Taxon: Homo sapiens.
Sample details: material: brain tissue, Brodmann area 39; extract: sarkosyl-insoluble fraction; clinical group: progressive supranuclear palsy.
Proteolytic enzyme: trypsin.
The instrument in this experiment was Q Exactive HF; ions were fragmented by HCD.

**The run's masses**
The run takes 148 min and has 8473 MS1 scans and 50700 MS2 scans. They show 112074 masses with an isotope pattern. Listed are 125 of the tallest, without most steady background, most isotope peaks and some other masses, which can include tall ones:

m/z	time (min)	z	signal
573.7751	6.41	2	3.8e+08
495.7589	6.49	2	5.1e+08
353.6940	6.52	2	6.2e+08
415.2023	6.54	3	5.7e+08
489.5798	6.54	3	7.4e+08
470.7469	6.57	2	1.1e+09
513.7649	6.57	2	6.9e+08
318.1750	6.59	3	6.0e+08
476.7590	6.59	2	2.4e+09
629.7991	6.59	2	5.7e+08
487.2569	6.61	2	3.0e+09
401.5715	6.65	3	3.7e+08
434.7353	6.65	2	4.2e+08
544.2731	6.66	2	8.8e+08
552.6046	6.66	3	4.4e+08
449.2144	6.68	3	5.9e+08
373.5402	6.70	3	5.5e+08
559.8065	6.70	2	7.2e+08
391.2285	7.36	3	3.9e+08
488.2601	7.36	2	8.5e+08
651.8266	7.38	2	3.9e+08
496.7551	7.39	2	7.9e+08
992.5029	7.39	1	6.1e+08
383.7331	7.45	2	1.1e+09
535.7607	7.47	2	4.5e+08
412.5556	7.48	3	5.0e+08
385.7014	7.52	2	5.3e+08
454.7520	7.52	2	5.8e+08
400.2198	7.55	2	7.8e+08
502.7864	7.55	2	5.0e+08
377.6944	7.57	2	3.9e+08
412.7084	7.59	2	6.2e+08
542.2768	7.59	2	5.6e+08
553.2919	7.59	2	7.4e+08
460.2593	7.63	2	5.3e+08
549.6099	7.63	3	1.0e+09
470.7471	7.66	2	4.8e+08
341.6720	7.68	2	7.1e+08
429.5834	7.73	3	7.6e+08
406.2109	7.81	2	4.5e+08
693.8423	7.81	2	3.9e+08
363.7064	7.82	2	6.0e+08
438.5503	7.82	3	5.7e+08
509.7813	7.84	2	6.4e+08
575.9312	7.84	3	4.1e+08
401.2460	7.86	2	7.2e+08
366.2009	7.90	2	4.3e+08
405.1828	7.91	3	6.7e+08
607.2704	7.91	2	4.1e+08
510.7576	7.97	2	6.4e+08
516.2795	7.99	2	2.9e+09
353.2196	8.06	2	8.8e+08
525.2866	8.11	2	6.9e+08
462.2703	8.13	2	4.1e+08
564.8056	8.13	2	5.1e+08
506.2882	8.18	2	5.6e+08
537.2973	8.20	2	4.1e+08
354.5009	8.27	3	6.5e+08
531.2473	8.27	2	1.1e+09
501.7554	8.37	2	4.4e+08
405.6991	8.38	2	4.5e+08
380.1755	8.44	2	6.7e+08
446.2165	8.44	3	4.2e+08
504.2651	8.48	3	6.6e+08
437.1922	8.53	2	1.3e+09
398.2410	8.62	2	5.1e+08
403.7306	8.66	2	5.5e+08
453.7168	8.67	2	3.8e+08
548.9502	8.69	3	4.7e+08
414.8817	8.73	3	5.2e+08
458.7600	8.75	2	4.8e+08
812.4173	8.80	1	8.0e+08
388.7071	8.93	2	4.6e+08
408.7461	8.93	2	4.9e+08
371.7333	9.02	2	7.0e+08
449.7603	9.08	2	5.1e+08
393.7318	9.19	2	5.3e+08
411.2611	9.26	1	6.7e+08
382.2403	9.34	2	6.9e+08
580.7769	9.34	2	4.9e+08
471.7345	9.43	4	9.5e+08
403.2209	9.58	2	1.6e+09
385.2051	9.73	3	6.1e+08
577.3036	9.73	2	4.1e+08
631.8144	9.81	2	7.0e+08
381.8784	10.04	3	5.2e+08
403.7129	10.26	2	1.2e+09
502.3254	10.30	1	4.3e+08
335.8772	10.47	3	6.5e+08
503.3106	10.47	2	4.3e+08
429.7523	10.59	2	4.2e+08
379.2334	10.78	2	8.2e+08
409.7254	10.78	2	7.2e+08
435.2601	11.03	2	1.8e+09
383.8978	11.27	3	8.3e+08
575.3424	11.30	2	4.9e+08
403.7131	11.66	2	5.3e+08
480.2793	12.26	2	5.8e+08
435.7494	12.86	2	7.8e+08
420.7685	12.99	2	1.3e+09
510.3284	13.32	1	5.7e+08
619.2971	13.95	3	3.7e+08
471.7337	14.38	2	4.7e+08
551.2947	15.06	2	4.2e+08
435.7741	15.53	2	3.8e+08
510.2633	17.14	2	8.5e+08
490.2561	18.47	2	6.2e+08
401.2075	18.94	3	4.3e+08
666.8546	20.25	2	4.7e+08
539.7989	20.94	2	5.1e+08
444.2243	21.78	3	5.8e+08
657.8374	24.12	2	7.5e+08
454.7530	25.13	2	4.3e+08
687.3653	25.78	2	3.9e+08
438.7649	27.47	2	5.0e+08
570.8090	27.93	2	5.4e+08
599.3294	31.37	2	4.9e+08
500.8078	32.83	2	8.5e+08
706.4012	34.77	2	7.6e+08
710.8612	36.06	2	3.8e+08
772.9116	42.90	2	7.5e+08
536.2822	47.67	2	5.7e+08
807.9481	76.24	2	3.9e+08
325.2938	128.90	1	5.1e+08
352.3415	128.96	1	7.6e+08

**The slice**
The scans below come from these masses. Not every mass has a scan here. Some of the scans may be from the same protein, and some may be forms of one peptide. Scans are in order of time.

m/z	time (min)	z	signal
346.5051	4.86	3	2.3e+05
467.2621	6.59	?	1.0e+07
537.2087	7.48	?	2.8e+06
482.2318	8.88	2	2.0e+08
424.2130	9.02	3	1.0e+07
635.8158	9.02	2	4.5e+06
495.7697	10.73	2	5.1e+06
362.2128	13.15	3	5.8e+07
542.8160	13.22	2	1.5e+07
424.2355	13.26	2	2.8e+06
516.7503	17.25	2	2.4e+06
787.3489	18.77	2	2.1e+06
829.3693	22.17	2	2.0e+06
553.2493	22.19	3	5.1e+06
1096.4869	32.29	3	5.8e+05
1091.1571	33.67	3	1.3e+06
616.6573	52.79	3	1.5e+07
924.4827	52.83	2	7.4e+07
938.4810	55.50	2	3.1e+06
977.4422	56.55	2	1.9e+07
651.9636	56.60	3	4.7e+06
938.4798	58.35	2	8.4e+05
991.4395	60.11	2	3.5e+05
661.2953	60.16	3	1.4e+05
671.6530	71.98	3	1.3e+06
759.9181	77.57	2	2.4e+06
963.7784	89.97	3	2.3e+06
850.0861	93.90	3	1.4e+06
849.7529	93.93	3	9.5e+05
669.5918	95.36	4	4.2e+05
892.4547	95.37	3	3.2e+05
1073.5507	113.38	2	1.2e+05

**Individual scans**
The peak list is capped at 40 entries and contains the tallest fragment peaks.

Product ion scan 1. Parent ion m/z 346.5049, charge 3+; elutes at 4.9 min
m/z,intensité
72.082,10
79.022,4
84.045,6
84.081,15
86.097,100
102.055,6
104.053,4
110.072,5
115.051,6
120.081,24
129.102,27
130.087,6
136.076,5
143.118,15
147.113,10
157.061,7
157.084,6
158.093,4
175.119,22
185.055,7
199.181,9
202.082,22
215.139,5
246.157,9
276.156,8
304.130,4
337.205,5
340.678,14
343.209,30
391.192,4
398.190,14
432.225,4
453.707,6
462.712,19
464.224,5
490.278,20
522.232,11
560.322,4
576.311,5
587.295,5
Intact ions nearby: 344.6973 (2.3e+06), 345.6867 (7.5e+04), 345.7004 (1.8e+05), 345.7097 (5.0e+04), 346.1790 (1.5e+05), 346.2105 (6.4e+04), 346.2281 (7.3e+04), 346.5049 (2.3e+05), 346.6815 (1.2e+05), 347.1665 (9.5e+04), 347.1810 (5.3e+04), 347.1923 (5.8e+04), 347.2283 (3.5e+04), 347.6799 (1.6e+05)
What it could be:
* LEDEGRYR | 99%
From: Hyaluronan and proteoglycan link protein 2 (HAPLN2, Q9GZV7)
Assigned peaks:
| m/z | ion |
|---|---|
| 86.097 | immonium L/I |
| 175.119 | y1 |
| 462.712 | y7^2+ |
| 340.678 | y5^2+ |
| 398.190 | y6^2+ |
| 276.156 | y4^2+ |
| 102.055 | immonium E |
| 84.045 | immonium E-H2O |
| 453.707 | y7-H2O^2+ |
| 215.139 | a2 |
| 136.076 | immonium Y |
| 158.093 | y1-NH3 |

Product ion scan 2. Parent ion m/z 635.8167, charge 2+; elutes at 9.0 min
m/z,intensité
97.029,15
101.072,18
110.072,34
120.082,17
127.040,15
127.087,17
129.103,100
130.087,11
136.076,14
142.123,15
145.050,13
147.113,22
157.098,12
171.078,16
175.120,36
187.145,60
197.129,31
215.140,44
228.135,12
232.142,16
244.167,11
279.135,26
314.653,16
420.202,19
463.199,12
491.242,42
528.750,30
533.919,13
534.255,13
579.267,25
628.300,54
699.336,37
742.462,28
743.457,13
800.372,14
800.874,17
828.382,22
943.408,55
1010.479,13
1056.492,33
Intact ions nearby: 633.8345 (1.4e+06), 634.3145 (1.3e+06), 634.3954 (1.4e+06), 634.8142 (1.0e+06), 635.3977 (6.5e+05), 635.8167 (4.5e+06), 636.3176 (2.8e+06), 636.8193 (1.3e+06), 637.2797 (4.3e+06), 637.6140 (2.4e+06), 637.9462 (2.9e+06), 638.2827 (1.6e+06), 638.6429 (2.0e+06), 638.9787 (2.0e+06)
What it could be:
* LTLS(+27.99)EAHAAC(+71.04)R | 90%
From: Hyaluronan and proteoglycan link protein 2 (HAPLN2, Q9GZV7)
Assigned peaks:
| m/z | ion |
|---|---|
| 187.145 | a2 |
| 943.408 | y8 |
| 628.300 | y5 |
| 215.140 | b2 |
| 491.242 | y4 |
| 699.336 | y6 |
| 175.120 | y1 |
| 110.072 | immonium H |
| 1056.492 | y9 |
| 197.129 | b2-H2O |
| 528.750 | y9^2+ |
| 579.267 | y10^2+ |
| 828.382 | y7 |
| 420.202 | y3 |
| 314.653 | y5^2+ |
| 463.199 | y8-H2O^2+ |

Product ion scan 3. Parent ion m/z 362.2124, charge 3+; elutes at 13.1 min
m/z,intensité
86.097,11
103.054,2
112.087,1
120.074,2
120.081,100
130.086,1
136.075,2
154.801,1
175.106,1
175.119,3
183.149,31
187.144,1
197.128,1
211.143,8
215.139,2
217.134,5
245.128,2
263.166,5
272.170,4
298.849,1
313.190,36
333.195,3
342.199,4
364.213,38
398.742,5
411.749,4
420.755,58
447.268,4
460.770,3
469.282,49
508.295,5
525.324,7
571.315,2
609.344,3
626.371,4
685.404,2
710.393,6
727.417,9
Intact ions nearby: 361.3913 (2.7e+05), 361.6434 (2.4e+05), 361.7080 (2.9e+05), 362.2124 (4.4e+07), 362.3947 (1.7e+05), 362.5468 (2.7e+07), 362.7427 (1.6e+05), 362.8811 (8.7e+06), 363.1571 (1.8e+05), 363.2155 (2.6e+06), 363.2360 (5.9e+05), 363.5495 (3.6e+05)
What it could be:
* FPITTPRPR | 99%
From: Hyaluronan and proteoglycan link protein 2 (HAPLN2, Q9GZV7)
Assigned peaks:
| m/z | ion |
|---|---|
| 120.081 | immonium F |
| 420.755 | y7^2+ |
| 469.282 | y8^2+ |
| 364.213 | y6^2+ |
| 313.190 | y8^3+ |
| 183.149 | PI-CO internal |
| 86.097 | immonium L/I |
| 727.417 | y6 |
| 211.143 | PI internal |
| 525.324 | y4 |
| 710.393 | y6-NH3 |
| 508.295 | y4-NH3 |
| 263.166 | y4^2+ |
| 217.134 | a2 |
| 411.749 | y7-H2O^2+ |
| 272.170 | y2 |
| 626.371 | y5 |
| 175.119 | y1 |
| 460.770 | y8-NH3^2+ |
| 609.344 | y5-NH3 |
| 245.128 | b2 |
| 215.139 | IT internal |
| 197.128 | IT-H2O internal |
| 112.087 | immonium R-NH3 |
| 187.144 | IT-CO internal |

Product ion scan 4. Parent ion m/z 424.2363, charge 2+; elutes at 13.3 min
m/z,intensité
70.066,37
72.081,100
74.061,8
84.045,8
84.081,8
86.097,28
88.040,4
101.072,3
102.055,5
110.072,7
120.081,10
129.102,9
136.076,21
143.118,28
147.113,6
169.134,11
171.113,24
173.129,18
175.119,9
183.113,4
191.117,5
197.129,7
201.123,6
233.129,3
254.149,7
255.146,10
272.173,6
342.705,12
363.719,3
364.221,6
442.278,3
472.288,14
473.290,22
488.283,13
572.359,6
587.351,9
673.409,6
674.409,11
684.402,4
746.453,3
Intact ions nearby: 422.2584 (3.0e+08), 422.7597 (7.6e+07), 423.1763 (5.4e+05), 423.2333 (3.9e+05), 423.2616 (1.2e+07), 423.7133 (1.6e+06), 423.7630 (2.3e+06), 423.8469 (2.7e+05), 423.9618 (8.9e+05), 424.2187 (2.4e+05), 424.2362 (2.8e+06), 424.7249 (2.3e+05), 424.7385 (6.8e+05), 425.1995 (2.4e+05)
What it could be:
* YPVLT(+27.99)AR | 60%
From: Hyaluronan and proteoglycan link protein 2 (HAPLN2, Q9GZV7) (or a close relative), if the peptide is right
Assigned peaks:
| m/z | ion |
|---|---|
| 72.081 | immonium V |
| 70.066 | immonium P |
| 86.097 | immonium L/I |
| 136.076 | immonium Y |
| 488.283 | y4 |
| 342.705 | y6^2+ |
| 169.134 | PV-CO internal |
| 175.119 | y1 |
| 587.351 | y5 |
| 197.129 | PV internal |
| 684.402 | y6 |
| 233.129 | a2 |

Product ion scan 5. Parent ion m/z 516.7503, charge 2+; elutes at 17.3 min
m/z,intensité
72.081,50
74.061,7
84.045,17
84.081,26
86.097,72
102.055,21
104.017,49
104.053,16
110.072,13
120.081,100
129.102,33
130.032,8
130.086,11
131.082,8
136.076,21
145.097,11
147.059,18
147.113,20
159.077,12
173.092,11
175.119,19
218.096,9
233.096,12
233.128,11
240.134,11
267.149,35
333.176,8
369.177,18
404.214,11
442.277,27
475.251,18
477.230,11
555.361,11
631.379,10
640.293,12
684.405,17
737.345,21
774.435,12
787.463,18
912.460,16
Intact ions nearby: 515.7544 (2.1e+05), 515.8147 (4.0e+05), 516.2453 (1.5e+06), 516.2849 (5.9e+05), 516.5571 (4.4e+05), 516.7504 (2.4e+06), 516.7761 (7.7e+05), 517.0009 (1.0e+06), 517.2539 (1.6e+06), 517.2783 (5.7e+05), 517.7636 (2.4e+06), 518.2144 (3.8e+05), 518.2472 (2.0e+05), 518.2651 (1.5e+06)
What it could be:
* C(+71.04)C(+71.04)ELPGLR | 90%
From: Collagen alpha-1(XIV) chain (COL14A1, Q05707)
Assigned peaks:
| m/z | ion |
|---|---|
| 86.097 | immonium L/I |
| 442.277 | y4 |
| 102.055 | immonium E |
| 175.119 | y1 |
| 147.059 | a1 |
| 84.045 | immonium E-H2O |
| 684.405 | y6 |
| 555.361 | y5 |

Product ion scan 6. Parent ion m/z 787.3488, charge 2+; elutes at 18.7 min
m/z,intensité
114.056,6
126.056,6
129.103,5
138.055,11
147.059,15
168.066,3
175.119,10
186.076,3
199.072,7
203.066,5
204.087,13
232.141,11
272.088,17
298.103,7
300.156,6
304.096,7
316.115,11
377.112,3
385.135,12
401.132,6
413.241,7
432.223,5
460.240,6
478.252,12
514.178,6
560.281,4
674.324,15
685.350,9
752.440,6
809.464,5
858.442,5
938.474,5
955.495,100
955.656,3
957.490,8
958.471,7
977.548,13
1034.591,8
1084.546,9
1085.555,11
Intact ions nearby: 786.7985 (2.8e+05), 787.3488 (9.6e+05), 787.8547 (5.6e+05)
What it could be:
* (+42.01)-ASDC(+71.04)EPALNQAEGR | 99%
From: Neurochondrin (NCDN, Q9UBB6)
Assigned peaks:
| m/z | ion |
|---|---|
| 955.495 | y9 |
| 674.324 | y6 |
| 478.252 | y9^2+ |
| 232.141 | y2 |
| 316.115 | b3 |
| 1085.555 | y10 isotope |
| 175.119 | y1 |
| 1084.546 | y10 |
| 298.103 | b3-H2O |
| 304.096 | C(+71.04)E internal |
| 114.056 | b1 |
| 203.066 | SD internal |
| 858.442 | y8 |
| 432.223 | y4 |
| 938.474 | y9-NH3 |
| 560.281 | y5 |
| 377.112 | SDC(+71.04) internal |

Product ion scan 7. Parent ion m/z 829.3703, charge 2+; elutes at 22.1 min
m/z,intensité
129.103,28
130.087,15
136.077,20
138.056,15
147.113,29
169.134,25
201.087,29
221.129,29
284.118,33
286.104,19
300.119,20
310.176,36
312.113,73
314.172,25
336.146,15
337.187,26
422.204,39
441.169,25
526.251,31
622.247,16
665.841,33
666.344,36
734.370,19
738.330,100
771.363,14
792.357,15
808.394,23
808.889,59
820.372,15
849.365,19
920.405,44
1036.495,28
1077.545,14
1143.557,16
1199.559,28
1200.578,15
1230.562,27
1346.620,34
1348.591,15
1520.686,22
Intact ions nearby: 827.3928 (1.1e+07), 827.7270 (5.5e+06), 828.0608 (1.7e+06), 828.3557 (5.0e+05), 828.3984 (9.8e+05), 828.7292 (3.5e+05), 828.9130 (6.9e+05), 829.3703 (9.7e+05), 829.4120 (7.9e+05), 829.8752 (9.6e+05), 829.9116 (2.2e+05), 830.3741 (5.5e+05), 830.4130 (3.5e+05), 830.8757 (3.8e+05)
What it could be:
* HC(+71.04)FYGLQPDSEYK | 99%
From: Collagen alpha-1(XIV) chain (COL14A1, Q05707)
Assigned peaks:
| m/z | ion |
|---|---|
| 738.330 | y6 |
| 312.113 | b2 |
| 920.405 | b7 |
| 310.176 | y2 |
| 1346.620 | y11 |
| 284.118 | a2 |
| 526.251 | y4 |
| 147.113 | y1 |
| 129.103 | y1-H2O |
| 1036.495 | y9 |
| 1199.559 | y10 |
| 441.169 | b3-H2O |
| 1520.686 | y12 |
| 136.077 | immonium Y |
| 300.119 | PDS internal |
| 849.365 | y7-NH3 |
| 622.247 | b4 |
| 130.087 | y1-NH3 |
| 792.357 | b6 |
| 820.372 | precursor-H2O^2+ |

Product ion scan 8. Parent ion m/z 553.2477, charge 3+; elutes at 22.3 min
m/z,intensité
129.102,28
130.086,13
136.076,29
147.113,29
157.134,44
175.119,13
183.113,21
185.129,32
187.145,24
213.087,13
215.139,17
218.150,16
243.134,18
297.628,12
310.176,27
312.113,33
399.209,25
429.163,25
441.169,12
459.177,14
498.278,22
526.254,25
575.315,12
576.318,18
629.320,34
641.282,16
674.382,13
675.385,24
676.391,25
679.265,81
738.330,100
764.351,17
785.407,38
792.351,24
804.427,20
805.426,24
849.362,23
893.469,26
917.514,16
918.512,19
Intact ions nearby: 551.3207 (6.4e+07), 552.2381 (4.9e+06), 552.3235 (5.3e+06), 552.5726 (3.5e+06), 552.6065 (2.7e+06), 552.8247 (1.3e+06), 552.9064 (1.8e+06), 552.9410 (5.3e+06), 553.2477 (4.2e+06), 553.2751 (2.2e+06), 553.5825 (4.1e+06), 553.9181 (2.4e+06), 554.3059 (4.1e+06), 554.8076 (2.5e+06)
Same neutral mass as scan 7, at another charge and at about the same time. Recurring here: that scan's b2, b6, y1, y2, y4 and y6.
What it could be:
* HC(+71.04)FYGLQPDSEYK | 99%
From: Collagen alpha-1(XIV) chain (COL14A1, Q05707)
Assigned peaks:
| m/z | ion |
|---|---|
| 738.330 | y6 |
| 679.265 | b5 |
| 312.113 | b2 |
| 136.076 | immonium Y |
| 147.113 | y1 |
| 129.102 | y1-H2O |
| 310.176 | y2 |
| 429.163 | PDSE internal |
| 526.254 | y4 |
| 792.351 | b6 |
| 849.362 | y7-NH3 |
| 764.351 | a6 |
| 641.282 | y5 |
| 459.177 | b3 |
| 130.086 | y1-NH3 |
| 213.087 | PD internal |
| 441.169 | b3-H2O |

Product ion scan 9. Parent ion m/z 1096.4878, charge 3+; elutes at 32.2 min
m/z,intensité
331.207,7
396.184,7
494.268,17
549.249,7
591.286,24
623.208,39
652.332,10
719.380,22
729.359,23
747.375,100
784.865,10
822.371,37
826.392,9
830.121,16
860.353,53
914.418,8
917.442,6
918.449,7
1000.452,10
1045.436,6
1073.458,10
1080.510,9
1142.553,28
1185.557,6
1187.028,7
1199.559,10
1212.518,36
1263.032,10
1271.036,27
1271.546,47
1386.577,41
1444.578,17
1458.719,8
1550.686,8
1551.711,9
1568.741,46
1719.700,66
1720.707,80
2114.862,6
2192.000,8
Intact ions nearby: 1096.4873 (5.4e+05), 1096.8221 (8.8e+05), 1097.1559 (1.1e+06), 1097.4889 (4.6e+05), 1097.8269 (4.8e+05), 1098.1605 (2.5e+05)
What it could be:
* GP(+15.99)P(+15.99)GHLGVP(+15.99)GPQGPSGQP(+15.99)GYC(+71.04)DPSSC(+71.04)SAYGVR | 35%
From: Collagen alpha-1(XIV) chain (COL14A1, Q05707), if the peptide is right
Assigned peaks:
| m/z | ion |
|---|---|
| 747.375 | b8 |
| 1720.707 | y15 isotope |
| 1719.700 | y15 |
| 860.353 | y15^2+ |
| 1271.546 | y24^2+ isotope |
| 1568.741 | b17 |
| 1386.577 | y12 |
| 623.208 | P(+15.99)GYC(+71.04)D internal |
| 1212.518 | y11 |
| 1142.553 | b12 |
| 1271.036 | y24^2+ |
| 591.286 | b6 |
| 729.359 | b8-H2O |
| 719.380 | a8 |
| 494.268 | y4 |
| 652.332 | y6 |
| 1199.559 | b13 |
| 1073.458 | y20^2+ |
| 1000.452 | y9 |
| 784.865 | b17^2+ |
| 826.392 | y7 |
| 1551.711 | b17-NH3 |
| 1550.686 | y30-NH3^2+ |
| 549.249 | y10^2+ |
| 331.207 | y3 |
| 396.184 | P(+15.99)GPQ internal |
| 918.449 | b10 isotope |
| 917.442 | b10 |

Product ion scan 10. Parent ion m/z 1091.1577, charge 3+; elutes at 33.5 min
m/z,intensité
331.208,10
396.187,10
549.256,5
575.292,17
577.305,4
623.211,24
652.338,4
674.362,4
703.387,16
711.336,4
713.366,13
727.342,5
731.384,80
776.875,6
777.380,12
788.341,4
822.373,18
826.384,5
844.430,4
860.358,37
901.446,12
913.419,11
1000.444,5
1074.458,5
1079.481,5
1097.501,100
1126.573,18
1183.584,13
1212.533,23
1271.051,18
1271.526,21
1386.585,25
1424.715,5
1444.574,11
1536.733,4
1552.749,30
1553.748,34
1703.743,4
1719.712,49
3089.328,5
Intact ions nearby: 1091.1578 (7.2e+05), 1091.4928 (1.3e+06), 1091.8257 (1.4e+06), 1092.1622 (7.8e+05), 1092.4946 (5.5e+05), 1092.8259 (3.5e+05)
What it could be:
* GPP(+15.99)GHLGVP(+15.99)GPQGPSGQP(+15.99)GYC(+71.04)DPSSC(+71.04)SAYGVR | 70%
From: Collagen alpha-1(XIV) chain (COL14A1, Q05707), if the peptide is right
Assigned peaks:
| m/z | ion |
|---|---|
| 1097.501 | y10 |
| 731.384 | b8 |
| 1719.712 | y15 |
| 860.358 | y15^2+ |
| 1553.748 | b17 isotope |
| 1552.749 | b17 |
| 1386.585 | y12 |
| 623.211 | P(+15.99)GYC(+71.04)D internal |
| 1212.533 | y11 |
| 1271.051 | y24^2+ |
| 1126.573 | b12 |
| 575.292 | b6 |
| 703.387 | a8 |
| 713.366 | b8-H2O |
| 1183.584 | b13 |
| 901.446 | b10 |
| 913.419 | y8 |
| 396.187 | P(+15.99)GPQ internal |
| 331.208 | y3 |
| 776.875 | b17^2+ |
| 826.384 | y7 |
| 549.256 | y10^2+ |
| 1079.481 | y10-H2O |
| 1000.444 | y9 |
| 652.338 | y6 |
| 844.430 | b9 |
| 577.305 | P(+15.99)GHLGV internal |

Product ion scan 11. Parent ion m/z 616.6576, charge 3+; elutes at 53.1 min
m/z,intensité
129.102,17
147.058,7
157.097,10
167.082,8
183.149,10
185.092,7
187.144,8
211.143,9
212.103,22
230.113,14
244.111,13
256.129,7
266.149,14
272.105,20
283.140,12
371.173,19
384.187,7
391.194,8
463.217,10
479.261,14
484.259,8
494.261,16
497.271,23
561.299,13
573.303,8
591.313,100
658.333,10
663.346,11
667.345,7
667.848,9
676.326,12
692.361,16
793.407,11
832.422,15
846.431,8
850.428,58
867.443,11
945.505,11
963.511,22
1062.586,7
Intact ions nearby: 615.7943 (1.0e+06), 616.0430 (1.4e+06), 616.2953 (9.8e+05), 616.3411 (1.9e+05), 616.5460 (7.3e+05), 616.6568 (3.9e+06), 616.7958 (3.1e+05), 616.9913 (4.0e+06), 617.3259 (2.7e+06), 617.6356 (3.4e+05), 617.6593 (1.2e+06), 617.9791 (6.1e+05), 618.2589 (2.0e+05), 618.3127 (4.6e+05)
What it could be:
* GATATLPC(+71.04)VLGTTPPSYK | 99%
From: Hyaluronan and proteoglycan link protein 2 (HAPLN2, Q9GZV7)
Assigned peaks:
| m/z | ion |
|---|---|
| 591.313 | y5 |
| 850.428 | y8 |
| 497.271 | b6-H2O |
| 963.511 | y9 |
| 212.103 | b3-H2O |
| 272.105 | PC(+71.04) internal |
| 371.173 | PC(+71.04)V internal |
| 129.102 | y1-H2O |
| 692.361 | y6 |
| 494.261 | y4 |
| 832.422 | y8-H2O |
| 230.113 | b3 |
| 244.111 | PC(+71.04)-CO internal |
| 283.140 | b4-H2O |
| 945.505 | y9-H2O |
| 867.443 | b9-H2O |
| 793.407 | y7 |
| 157.097 | PS-CO internal |
| 658.333 | y12-H2O^2+ |
| 183.149 | LP-CO internal |
| 667.848 | y12^2+ isotope |
| 211.143 | LP internal |
| 573.303 | y5-H2O |
| 484.259 | LPC(+71.04)V internal |
| 167.082 | PS-H2O internal |
| 1062.586 | y10 |
| 667.345 | y12^2+ |
| 384.187 | b5-H2O |
| 185.092 | PS internal |

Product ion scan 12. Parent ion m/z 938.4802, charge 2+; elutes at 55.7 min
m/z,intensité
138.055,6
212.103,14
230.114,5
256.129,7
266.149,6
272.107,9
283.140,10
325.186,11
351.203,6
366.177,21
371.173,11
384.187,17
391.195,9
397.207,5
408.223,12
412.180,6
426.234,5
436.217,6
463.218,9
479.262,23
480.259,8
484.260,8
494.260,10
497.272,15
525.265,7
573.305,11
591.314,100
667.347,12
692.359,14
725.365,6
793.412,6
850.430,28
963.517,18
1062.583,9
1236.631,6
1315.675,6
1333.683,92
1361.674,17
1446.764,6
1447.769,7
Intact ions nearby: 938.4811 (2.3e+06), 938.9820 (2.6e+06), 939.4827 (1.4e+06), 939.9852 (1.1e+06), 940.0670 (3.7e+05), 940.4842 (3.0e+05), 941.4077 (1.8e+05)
Relative to scan 11, the neutral mass is about 27.99 Da heavier. Recurring here: scan 11's y4, y5, y6, y7, y8, y9, y10 and y12^2+.
What it could be:
* GATAT(+27.99)LPC(+71.04)VLGTTPPSYK | 90%
From: Hyaluronan and proteoglycan link protein 2 (HAPLN2, Q9GZV7)
Assigned peaks:
| m/z | ion |
|---|---|
| 591.314 | y5 |
| 1333.683 | y12 |
| 850.430 | y8 |
| 963.517 | y9 |
| 212.103 | b3-H2O |
| 692.359 | y6 |
| 667.347 | y12^2+ |
| 371.173 | PC(+71.04)V internal |
| 573.305 | y5-H2O |
| 283.140 | b4-H2O |
| 494.260 | y4 |
| 272.107 | PC(+71.04) internal |
| 1062.583 | y10 |
| 484.260 | LPC(+71.04)V internal |
| 525.265 | b6-H2O |
| 1447.769 | y13 isotope |
| 412.180 | b5-H2O |
| 1315.675 | y12-H2O |
| 1236.631 | y11 |
| 1446.764 | y13 |
| 793.412 | y7 |
| 230.114 | b3 |
| 397.207 | y3 |

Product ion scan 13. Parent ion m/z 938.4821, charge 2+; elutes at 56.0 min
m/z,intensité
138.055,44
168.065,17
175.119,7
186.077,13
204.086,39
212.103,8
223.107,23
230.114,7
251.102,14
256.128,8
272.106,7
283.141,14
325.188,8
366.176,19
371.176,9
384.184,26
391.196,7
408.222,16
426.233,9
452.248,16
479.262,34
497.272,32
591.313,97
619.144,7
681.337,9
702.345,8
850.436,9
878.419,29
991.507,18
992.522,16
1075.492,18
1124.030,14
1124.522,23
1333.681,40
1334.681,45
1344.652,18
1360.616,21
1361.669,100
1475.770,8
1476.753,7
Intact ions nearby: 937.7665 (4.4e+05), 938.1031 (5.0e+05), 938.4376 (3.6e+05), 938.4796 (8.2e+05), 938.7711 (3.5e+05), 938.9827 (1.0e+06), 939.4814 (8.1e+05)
What it could be:
* GATATLPC(+71.04)VLGTT(+27.99)PPSYK | 30%
* GATATLPC(+71.04)VLGT(+27.99)TPPSYK | 10%
Positional isomers that this scan does not fully resolve.
From: Hyaluronan and proteoglycan link protein 2 (HAPLN2, Q9GZV7), if the peptide is right
Assigned peaks, taking the likeliest candidate:
| m/z | ion |
|---|---|
| 1361.669 | y12 |
| 591.313 | y5 |
| 497.272 | b6-H2O |
| 878.419 | y8 |
| 384.184 | b5-H2O |
| 223.107 | SY-CO internal |
| 991.507 | y9 |
| 1344.652 | y12-NH3 |
| 283.141 | b4-H2O |
| 251.102 | SY internal |
| 681.337 | y12^2+ |
| 371.176 | PC(+71.04)V internal |
| 212.103 | b3-H2O |
| 702.345 | y6-H2O |
| 230.114 | b3 |
| 272.106 | PC(+71.04) internal |

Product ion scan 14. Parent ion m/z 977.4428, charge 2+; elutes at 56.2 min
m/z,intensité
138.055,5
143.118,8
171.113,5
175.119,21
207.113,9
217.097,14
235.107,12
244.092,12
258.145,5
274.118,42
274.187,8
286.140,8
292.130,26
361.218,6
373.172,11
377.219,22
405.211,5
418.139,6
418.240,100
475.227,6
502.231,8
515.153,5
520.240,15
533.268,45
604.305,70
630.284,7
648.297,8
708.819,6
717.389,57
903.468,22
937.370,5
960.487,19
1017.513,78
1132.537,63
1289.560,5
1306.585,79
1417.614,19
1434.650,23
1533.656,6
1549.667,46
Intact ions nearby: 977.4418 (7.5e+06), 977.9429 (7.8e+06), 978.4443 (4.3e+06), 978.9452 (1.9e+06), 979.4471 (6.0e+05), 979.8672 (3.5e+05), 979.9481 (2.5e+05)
What it could be:
* FSGLDQC(+71.04)DGGWLADGSVR | 99%
From: Hyaluronan and proteoglycan link protein 2 (HAPLN2, Q9GZV7)
Assigned peaks:
| m/z | ion |
|---|---|
| 418.240 | y4 |
| 1306.585 | y12 |
| 1017.513 | y10 |
| 604.305 | y6 |
| 1132.537 | y11 |
| 717.389 | y7 |
| 1549.667 | y14 |
| 533.268 | y5 |
| 274.118 | b3-H2O |
| 292.130 | b3 |
| 1434.650 | y13 |
| 377.219 | a4 |
| 903.468 | y8 |
| 175.119 | y1 |
| 960.487 | y9 |
| 1417.614 | y13-NH3 |
| 520.240 | b5 |
| 217.097 | b2-H2O |
| 244.092 | DQ internal |
| 235.107 | b2 |
| 373.172 | SGLD internal |
| 207.113 | a2 |
| 143.118 | GL-CO internal |
| 502.231 | b5-H2O |
| 274.187 | y2 |
| 286.140 | GLD internal |
| 648.297 | b6 |
| 630.284 | b6-H2O |
| 361.218 | y3 |
| 418.139 | DQC(+71.04) internal |
| 708.819 | y13-H2O^2+ |
| 405.211 | b4 |
| 258.145 | SGL internal |
| 937.370 | b8 |
| 171.113 | GL internal |
| 1289.560 | y12-NH3 |

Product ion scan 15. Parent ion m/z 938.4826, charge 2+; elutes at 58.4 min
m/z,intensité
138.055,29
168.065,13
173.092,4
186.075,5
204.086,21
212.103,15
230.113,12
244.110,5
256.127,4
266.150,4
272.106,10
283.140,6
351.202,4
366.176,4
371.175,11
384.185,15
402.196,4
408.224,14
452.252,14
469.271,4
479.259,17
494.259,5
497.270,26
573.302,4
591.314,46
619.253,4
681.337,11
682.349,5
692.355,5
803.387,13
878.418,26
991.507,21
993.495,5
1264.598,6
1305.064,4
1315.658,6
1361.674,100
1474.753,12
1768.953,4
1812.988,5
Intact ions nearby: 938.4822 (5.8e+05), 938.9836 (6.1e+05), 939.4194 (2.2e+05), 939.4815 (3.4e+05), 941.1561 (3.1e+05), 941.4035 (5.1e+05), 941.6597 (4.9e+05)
What it could be:
* GATATLPC(+71.04)VLGT(+27.99)TPPSYK | 35%
From: Hyaluronan and proteoglycan link protein 2 (HAPLN2, Q9GZV7), if the peptide is right
Assigned peaks:
| m/z | ion |
|---|---|
| 1361.674 | y12 |
| 591.314 | y5 |
| 878.418 | y8 |
| 497.270 | b6-H2O |
| 991.507 | y9 |
| 212.103 | b3-H2O |
| 384.185 | b5-H2O |
| 803.387 | y7-H2O |
| 1474.753 | y13 |
| 230.113 | b3 |
| 681.337 | y12^2+ |
| 371.175 | PC(+71.04)V internal |
| 272.106 | PC(+71.04) internal |
| 283.140 | b4-H2O |
| 494.259 | y4 |
| 244.110 | PC(+71.04)-CO internal |
| 692.355 | y6 |
| 173.092 | AT internal |
| 573.302 | y5-H2O |
| 402.196 | b5 |

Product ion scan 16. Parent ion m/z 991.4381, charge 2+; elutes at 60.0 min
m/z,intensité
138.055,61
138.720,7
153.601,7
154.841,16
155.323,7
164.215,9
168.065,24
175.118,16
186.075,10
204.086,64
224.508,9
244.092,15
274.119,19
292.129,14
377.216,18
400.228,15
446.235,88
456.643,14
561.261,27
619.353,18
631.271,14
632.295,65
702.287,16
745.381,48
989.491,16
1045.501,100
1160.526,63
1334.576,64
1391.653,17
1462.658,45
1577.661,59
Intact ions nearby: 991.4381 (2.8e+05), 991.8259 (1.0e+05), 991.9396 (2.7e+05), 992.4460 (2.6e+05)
Relative to scan 14, this peptide measures about 27.99 Da heavier. Shared peaks include that scan's b3 and y1. Moved by the same mass: scan 14's y4 to 446.235, y5 to 561.261, y6 to 632.295, y7 to 745.381, y10 to 1045.501.
What it could be:
* FSGLDQC(+71.04)DGGWLADGS(+27.99)VR | 85%
From: Hyaluronan and proteoglycan link protein 2 (HAPLN2, Q9GZV7)
Assigned peaks:
| m/z | ion |
|---|---|
| 1045.501 | y10 |
| 446.235 | y4 |
| 632.295 | y6 |
| 1334.576 | y12 |
| 1160.526 | y11 |
| 1577.661 | y14 |
| 745.381 | y7 |
| 561.261 | y5 |
| 274.119 | b3-H2O |
| 175.118 | y1 |
| 244.092 | DQ internal |
| 631.271 | b6-NH3 |
| 292.129 | b3 |

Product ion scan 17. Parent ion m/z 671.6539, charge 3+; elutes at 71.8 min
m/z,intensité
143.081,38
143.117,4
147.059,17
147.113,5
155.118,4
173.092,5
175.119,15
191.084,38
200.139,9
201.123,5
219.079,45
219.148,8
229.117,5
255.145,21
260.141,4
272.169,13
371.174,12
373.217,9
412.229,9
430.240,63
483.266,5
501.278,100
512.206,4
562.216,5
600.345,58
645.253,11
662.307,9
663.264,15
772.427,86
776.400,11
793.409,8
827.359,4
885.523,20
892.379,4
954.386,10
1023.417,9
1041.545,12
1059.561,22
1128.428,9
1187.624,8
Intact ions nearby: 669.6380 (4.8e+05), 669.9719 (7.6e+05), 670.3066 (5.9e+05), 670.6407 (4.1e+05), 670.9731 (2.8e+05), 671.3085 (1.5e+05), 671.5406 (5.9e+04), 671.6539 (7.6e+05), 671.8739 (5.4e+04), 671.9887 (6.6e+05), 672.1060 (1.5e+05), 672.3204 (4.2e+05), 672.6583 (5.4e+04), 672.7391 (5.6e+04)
What it could be:
* SMIDDTYQC(+71.04)LTAVAGTPR | 99%
From: Neurochondrin (NCDN, Q9UBB6)
Assigned peaks:
| m/z | ion |
|---|---|
| 501.278 | y5 |
| 772.427 | y8 |
| 430.240 | y4 |
| 600.345 | y6 |
| 219.079 | b2 |
| 191.084 | a2 |
| 1059.561 | y10 |
| 255.145 | y2-NH3 |
| 885.523 | y9 |
| 175.119 | y1 |
| 663.264 | b6 |
| 272.169 | y2 |
| 1041.545 | y10-H2O |
| 645.253 | b6-H2O |
| 954.386 | b8 |
| 412.229 | y4-H2O |
| 1128.428 | b9 |
| 373.217 | y3 |
| 1187.624 | y11 |
| 483.266 | y5-H2O |
| 562.216 | b5 |
| 173.092 | TA internal |
| 201.123 | ID-CO internal |
| 229.117 | ID internal |

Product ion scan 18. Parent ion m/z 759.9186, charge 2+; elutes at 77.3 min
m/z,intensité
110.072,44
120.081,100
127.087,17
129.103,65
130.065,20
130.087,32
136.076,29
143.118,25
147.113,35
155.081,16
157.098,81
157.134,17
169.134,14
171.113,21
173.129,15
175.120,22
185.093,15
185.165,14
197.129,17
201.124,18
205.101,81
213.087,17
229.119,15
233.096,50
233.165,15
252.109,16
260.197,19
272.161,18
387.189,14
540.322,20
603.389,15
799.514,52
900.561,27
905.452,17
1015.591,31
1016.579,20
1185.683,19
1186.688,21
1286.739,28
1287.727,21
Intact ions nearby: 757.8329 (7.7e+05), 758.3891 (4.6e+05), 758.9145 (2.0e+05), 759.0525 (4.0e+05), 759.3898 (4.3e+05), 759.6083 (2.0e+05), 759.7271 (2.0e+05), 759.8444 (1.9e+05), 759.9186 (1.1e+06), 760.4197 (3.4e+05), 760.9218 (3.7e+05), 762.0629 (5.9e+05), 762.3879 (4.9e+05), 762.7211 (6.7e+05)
What it could be:
* TMTGLDTPVLMVIK | 99%
From: Oxidation resistance protein 1 (OXR1, Q8N573)
Assigned peaks:
| m/z | ion |
|---|---|
| 205.101 | a2 |
| 129.103 | y1-H2O |
| 799.514 | y7 |
| 233.096 | b2 |
| 147.113 | y1 |
| 130.087 | y1-NH3 |
| 1015.591 | y9 |
| 1286.739 | y12 |
| 900.561 | y8 |
| 1186.688 | y11 isotope |
| 540.322 | PVLMV internal |
| 260.197 | y2 |
| 1185.683 | y11 |
| 272.161 | TGL internal |
| 603.389 | y5 |
| 387.189 | TGLD internal |

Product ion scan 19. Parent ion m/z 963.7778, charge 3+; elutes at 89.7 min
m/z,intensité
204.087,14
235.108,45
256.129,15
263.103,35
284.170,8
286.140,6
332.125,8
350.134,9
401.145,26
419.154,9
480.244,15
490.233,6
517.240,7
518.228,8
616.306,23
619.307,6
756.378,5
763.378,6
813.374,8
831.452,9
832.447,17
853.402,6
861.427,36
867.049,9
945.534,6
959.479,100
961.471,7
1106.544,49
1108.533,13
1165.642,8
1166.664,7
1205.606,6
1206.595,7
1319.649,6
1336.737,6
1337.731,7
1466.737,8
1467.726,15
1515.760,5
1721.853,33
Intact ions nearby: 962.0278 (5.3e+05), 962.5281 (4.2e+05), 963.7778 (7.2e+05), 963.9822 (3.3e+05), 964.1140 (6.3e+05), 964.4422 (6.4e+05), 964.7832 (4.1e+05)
What it could be:
* DFSSVEGVSMEPGTFNVFPC(+71.04)YQLHK | 90%
From: Collagen alpha-1(XIV) chain (COL14A1, Q05707)
Assigned peaks:
| m/z | ion |
|---|---|
| 959.479 | y7 |
| 1106.544 | y8 |
| 235.108 | a2 |
| 861.427 | y14^2+ |
| 263.103 | b2 |
| 1721.853 | y14 |
| 616.306 | PGTFNV internal |
| 480.244 | y7^2+ |
| 256.129 | PGT internal |
| 350.134 | b3 |
| 419.154 | b4-H2O |
| 284.170 | y2 |
| 332.125 | b3-H2O |
| 813.374 | PC(+71.04)YQLH internal |
| 1466.737 | y11 |
| 518.228 | b5-H2O |
| 517.240 | PGTFN internal |
| 286.140 | VEG internal |
| 1319.649 | y10 |
| 1205.606 | y9 |

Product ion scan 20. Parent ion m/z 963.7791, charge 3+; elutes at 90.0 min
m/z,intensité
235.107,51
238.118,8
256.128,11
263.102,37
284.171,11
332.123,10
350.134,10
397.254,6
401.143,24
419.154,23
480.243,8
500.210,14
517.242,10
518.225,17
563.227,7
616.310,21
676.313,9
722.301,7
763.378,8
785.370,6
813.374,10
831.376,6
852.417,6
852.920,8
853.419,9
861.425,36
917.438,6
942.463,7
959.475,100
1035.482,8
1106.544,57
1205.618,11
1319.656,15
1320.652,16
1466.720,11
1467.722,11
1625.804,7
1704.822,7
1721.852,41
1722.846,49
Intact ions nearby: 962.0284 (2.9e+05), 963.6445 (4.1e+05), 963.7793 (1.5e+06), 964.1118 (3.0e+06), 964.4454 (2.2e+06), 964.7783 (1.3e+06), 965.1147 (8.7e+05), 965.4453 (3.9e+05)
Same precursor as scan 19 and at about the same time. Shared peaks include scan 19's y7, y7^2+, y8, y9, y10, y11, y14 and y14^2+.
What it could be:
* DFSSVEGVSMEPGTFNVFPC(+71.04)YQLHK | 90%
From: Collagen alpha-1(XIV) chain (COL14A1, Q05707)
Assigned peaks:
| m/z | ion |
|---|---|
| 959.475 | y7 |
| 1106.544 | y8 |
| 235.107 | a2 |
| 1722.846 | y14 isotope |
| 1721.852 | y14 |
| 263.102 | b2 |
| 861.425 | y14^2+ |
| 419.154 | b4-H2O |
| 616.310 | PGTFNV internal |
| 518.225 | b5-H2O |
| 1320.652 | y10 isotope |
| 1319.656 | y10 |
| 256.128 | PGT internal |
| 1467.722 | y11 isotope |
| 1466.720 | y11 |
| 284.171 | y2 |
| 1205.618 | y9 |
| 813.374 | PC(+71.04)YQLH internal |
| 332.123 | b3-H2O |
| 350.134 | b3 |
| 517.242 | PGTFN internal |
| 853.419 | y14-NH3^2+ isotope |
| 676.313 | PC(+71.04)YQL internal |
| 480.243 | y7^2+ |
| 852.920 | y14-NH3^2+ |
| 238.118 | PGT-H2O internal |
| 1704.822 | y14-NH3 |
| 722.301 | b7 |
| 563.227 | PC(+71.04)YQ internal |
| 397.254 | y3 |
| 917.438 | y15-NH3^2+ |
| 852.417 | y14-H2O^2+ |

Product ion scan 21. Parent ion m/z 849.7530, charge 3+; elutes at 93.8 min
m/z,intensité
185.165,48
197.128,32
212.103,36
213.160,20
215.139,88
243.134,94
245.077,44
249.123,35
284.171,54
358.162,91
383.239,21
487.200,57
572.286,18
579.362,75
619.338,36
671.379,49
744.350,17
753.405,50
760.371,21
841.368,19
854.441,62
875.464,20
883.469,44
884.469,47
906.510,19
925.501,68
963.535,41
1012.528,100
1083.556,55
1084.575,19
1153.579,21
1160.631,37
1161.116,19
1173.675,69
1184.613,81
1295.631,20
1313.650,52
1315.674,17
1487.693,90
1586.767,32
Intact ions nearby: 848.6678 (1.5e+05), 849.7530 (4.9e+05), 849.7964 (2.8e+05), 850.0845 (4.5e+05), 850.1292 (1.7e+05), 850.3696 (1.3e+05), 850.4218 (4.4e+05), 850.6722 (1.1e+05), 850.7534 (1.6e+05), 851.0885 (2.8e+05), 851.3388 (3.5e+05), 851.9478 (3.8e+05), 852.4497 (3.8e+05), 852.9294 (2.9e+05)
What it could be:
* IEDELITFVC(+71.04)ETASATC(+71.04)PVVHK | 99%
From: Collagen alpha-1(XIV) chain (COL14A1, Q05707)
Assigned peaks:
| m/z | ion |
|---|---|
| 1012.528 | y9 |
| 243.134 | b2 |
| 358.162 | b3 |
| 1487.693 | y13 |
| 215.139 | a2 |
| 1184.613 | y11 |
| 579.362 | y5 |
| 925.501 | y8 |
| 854.441 | y7 |
| 487.200 | b4 |
| 1083.556 | y10 |
| 284.171 | y2 |
| 1313.650 | y12 |
| 753.405 | y6 |
| 245.077 | ED internal |
| 249.123 | TF internal |
| 197.128 | PV internal |
| 1586.767 | y14 |
| 383.239 | y3 |
| 1295.631 | y12-H2O |
| 744.350 | y13^2+ |

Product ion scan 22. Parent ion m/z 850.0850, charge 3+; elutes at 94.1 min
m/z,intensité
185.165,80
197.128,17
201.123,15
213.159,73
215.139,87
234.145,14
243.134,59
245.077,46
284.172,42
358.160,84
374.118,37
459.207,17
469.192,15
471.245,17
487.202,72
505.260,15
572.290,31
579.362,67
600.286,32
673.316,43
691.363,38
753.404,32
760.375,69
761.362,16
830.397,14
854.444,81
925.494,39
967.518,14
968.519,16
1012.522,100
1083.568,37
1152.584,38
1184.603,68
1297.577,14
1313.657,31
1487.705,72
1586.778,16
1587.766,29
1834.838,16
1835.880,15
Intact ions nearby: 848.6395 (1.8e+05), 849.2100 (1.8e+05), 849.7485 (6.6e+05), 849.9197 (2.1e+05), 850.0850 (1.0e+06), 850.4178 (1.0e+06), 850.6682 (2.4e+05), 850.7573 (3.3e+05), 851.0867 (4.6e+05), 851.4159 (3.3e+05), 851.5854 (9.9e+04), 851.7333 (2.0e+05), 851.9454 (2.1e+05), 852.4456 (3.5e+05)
What it could be:
* IEDELITFVC(+71.04)ETASATC(+71.04)PVVHK isolated at M+1 | 99%
From: Collagen alpha-1(XIV) chain (COL14A1, Q05707)
Assigned peaks:
| m/z | ion |
|---|---|
| 1012.522 | y9 |
| 215.139 | a2 |
| 358.160 | b3 |
| 854.444 | y7 |
| 487.202 | b4 |
| 1487.705 | y13 |
| 1184.603 | y11 |
| 579.362 | y5 |
| 243.134 | b2 |
| 245.077 | ED internal |
| 284.172 | y2 |
| 925.494 | y8 |
| 374.118 | EDE internal |
| 1083.568 | y10 |
| 753.404 | y6 |
| 600.286 | b5 |
| 572.290 | a5 |
| 1313.657 | y12 |
| 459.207 | a4 |
| 197.128 | PV internal |
| 471.245 | DELI internal |
| 1586.778 | y14 |
| 469.192 | b4-H2O |

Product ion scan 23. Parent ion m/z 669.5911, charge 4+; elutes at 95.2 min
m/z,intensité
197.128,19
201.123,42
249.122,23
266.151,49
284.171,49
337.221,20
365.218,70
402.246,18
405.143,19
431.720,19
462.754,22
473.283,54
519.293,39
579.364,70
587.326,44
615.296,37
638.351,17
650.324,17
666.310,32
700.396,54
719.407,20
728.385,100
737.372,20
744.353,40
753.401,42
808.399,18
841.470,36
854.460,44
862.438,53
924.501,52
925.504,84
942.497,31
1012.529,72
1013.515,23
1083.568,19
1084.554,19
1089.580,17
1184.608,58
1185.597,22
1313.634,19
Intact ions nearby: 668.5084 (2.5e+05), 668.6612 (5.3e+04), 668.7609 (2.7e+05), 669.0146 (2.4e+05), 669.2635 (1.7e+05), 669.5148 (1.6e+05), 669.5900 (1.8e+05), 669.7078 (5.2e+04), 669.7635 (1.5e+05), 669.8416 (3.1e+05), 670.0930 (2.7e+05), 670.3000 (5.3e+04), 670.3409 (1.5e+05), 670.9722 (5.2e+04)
Against scan 21, this peptide measures about 128.10 Da heavier. Shared peaks include scan 21's y6, y7, y8, y9, y10, y11, y12 and y13^2+. Shifted by that mass: scan 21's b4 to 615.296 (b5 here).
What it could be:
* KIEDELITFVC(+71.04)ETASATC(+71.04)PVVHK | 99%
From: Collagen alpha-1(XIV) chain (COL14A1, Q05707)
Assigned peaks:
| m/z | ion |
|---|---|
| 728.385 | b6 |
| 925.504 | y8 |
| 1012.529 | y9 |
| 579.364 | y5 |
| 1184.608 | y11 |
| 924.501 | b8-H2O |
| 284.171 | y2 |
| 854.460 | y7 |
| 753.401 | y6 |
| 744.353 | y13^2+ |
| 615.296 | b5 |
| 841.470 | b7 |
| 942.497 | b8 |
| 249.122 | TF internal |
| 462.754 | b8-H2O^2+ |
| 737.372 | b12-H2O^2+ |
| 197.128 | PV internal |
| 1083.568 | y10 |
| 1313.634 | y12 |
| 405.143 | C(+71.04)ET internal |
| 1089.580 | b9 |

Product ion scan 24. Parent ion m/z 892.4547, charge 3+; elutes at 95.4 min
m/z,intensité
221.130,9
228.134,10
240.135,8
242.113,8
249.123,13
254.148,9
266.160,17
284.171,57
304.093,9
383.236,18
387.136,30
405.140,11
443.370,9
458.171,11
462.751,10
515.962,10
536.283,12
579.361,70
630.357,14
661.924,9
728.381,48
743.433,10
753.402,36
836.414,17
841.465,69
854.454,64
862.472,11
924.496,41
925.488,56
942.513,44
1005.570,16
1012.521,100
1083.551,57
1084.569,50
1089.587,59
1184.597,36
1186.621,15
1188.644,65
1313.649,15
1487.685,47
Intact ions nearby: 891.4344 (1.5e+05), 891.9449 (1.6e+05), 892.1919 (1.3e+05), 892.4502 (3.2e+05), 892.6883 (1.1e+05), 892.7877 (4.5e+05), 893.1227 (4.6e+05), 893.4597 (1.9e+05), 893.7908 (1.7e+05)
Same neutral mass as scan 23, in a different charge state and at about the same time. The peaks in common include scan 23's y5, y6, y7, y8, y9, y10, y11 and y12.
What it could be:
* KIEDELITFVC(+71.04)ETASATC(+71.04)PVVHK | 99%
From: Collagen alpha-1(XIV) chain (COL14A1, Q05707)
Assigned peaks:
| m/z | ion |
|---|---|
| 1012.521 | y9 |
| 579.361 | y5 |
| 841.465 | b7 |
| 1188.644 | b10 |
| 854.454 | y7 |
| 1089.587 | b9 |
| 1083.551 | y10 |
| 284.171 | y2 |
| 925.488 | y8 |
| 728.381 | b6 |
| 1487.685 | y13 |
| 942.513 | b8 |
| 924.496 | b8-H2O |
| 1184.597 | y11 |
| 753.402 | y6 |
| 383.236 | y3 |
| 266.160 | y2-H2O |
| 1313.649 | y12 |
| 249.123 | TF internal |
| 536.283 | b9-H2O^2+ |
| 405.140 | C(+71.04)ET internal |
| 462.751 | b8-H2O^2+ |
| 304.093 | C(+71.04)E internal |
| 221.130 | TF-CO internal |

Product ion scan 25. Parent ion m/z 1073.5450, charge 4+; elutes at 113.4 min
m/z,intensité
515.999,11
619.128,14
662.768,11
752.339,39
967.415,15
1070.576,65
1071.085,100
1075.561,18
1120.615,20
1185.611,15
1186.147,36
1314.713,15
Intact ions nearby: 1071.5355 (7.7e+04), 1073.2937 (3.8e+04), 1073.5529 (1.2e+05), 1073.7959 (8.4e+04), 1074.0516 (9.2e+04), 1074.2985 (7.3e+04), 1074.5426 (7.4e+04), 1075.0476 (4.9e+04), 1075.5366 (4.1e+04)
What it could be:
* VTYMTAQGDPEEEVIGTVMVPGSQNN(+0.98)LLLKPLLPDTEYK | 25%
* VTYMTAQGDPEEEVIGTVMVPGSQN(+0.98)NLLLKPLLPDTEYK | 25%
* VTYMTAQGDPEEEVIGTVMVPGSQ(+0.98)NNLLLKPLLPDTEYK | 5%
Positional isomers that this scan does not fully resolve.
From: Collagen alpha-1(XIV) chain (COL14A1, Q05707), if the peptide is right
Assigned peaks, taking the likeliest candidate:
| m/z | ion |
|---|---|
| 1071.085 | y19^2+ |
| 752.339 | y6 |
| 1186.147 | y21^2+ |
| 1120.615 | y20^2+ |
| 1075.561 | y9 |
| 1314.713 | y24^2+ |
| 967.415 | b9 |

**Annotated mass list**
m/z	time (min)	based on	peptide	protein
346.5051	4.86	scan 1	LEDEGRYR	HAPLN2
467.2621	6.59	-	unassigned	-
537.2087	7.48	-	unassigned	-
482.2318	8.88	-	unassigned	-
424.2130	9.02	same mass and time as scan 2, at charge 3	LTLS(+27.99)EAHAAC(+71.04)R	HAPLN2
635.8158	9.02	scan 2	LTLS(+27.99)EAHAAC(+71.04)R	HAPLN2
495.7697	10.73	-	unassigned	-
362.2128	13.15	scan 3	FPITTPRPR	HAPLN2
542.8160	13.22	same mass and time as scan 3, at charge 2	FPITTPRPR	HAPLN2
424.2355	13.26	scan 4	YPVLT(+27.99)AR (uncertain)	HAPLN2 (or a close relative), if the peptide is right
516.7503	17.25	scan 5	C(+71.04)C(+71.04)ELPGLR	COL14A1
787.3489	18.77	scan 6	(+42.01)-ASDC(+71.04)EPALNQAEGR	NCDN
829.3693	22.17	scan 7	HC(+71.04)FYGLQPDSEYK	COL14A1
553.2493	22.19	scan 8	HC(+71.04)FYGLQPDSEYK	COL14A1
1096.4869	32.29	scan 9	GP(+15.99)P(+15.99)GHLGVP(+15.99)GPQGPSGQP(+15.99)GYC(+71.04)DPSSC(+71.04)SAYGVR (only a guess)	COL14A1, if the peptide is right
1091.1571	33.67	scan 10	GPP(+15.99)GHLGVP(+15.99)GPQGPSGQP(+15.99)GYC(+71.04)DPSSC(+71.04)SAYGVR (uncertain)	COL14A1, if the peptide is right
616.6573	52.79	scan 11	GATATLPC(+71.04)VLGTTPPSYK	HAPLN2
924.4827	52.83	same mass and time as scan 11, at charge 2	GATATLPC(+71.04)VLGTTPPSYK	HAPLN2
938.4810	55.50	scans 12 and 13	GATAT(+27.99)LPC(+71.04)VLGTTPPSYK	HAPLN2
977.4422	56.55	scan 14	FSGLDQC(+71.04)DGGWLADGSVR	HAPLN2
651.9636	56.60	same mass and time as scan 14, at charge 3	FSGLDQC(+71.04)DGGWLADGSVR	HAPLN2
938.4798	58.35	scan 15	GATATLPC(+71.04)VLGT(+27.99)TPPSYK (only a guess)	HAPLN2, if the peptide is right
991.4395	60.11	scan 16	FSGLDQC(+71.04)DGGWLADGS(+27.99)VR	HAPLN2
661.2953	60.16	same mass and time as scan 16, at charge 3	FSGLDQC(+71.04)DGGWLADGS(+27.99)VR	HAPLN2
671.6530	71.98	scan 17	SMIDDTYQC(+71.04)LTAVAGTPR	NCDN
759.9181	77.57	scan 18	TMTGLDTPVLMVIK	OXR1
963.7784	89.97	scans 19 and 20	DFSSVEGVSMEPGTFNVFPC(+71.04)YQLHK	COL14A1
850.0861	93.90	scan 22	IEDELITFVC(+71.04)ETASATC(+71.04)PVVHK isolated at M+1	COL14A1
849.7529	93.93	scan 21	IEDELITFVC(+71.04)ETASATC(+71.04)PVVHK	COL14A1
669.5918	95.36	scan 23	KIEDELITFVC(+71.04)ETASATC(+71.04)PVVHK	COL14A1
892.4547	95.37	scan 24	KIEDELITFVC(+71.04)ETASATC(+71.04)PVVHK	COL14A1
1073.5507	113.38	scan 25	VTYMTAQGDPEEEVIGTVMVPGSQNN(+0.98)LLLKPLLPDTEYK (only a guess)	COL14A1, if the peptide is right

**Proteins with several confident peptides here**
- Scans 1, 2, 3, 11, 12, 14 and 16: 5 peptides of Hyaluronan and proteoglycan link protein 2 (HAPLN2, Q9GZV7). These scans cover residues 50-67, 120-127, 256-266 and 284-310 of its 340 residues. Scans 4, 13 and 15 may belong here too.
- Scans 5, 7, 8, 19, 20, 21, 22, 23 and 24: 5 peptides of Collagen alpha-1(XIV) chain (COL14A1, Q05707). These scans cover residues 972-984, 1200-1222, 1242-1266 and 1432-1439 of its 1796 residues. Scans 9, 10 and 25 may belong here too.
- Scans 6 and 17: 2 peptides of Neurochondrin (NCDN, Q9UBB6). These scans cover residues 19-32 and 150-167 of its 729 residues.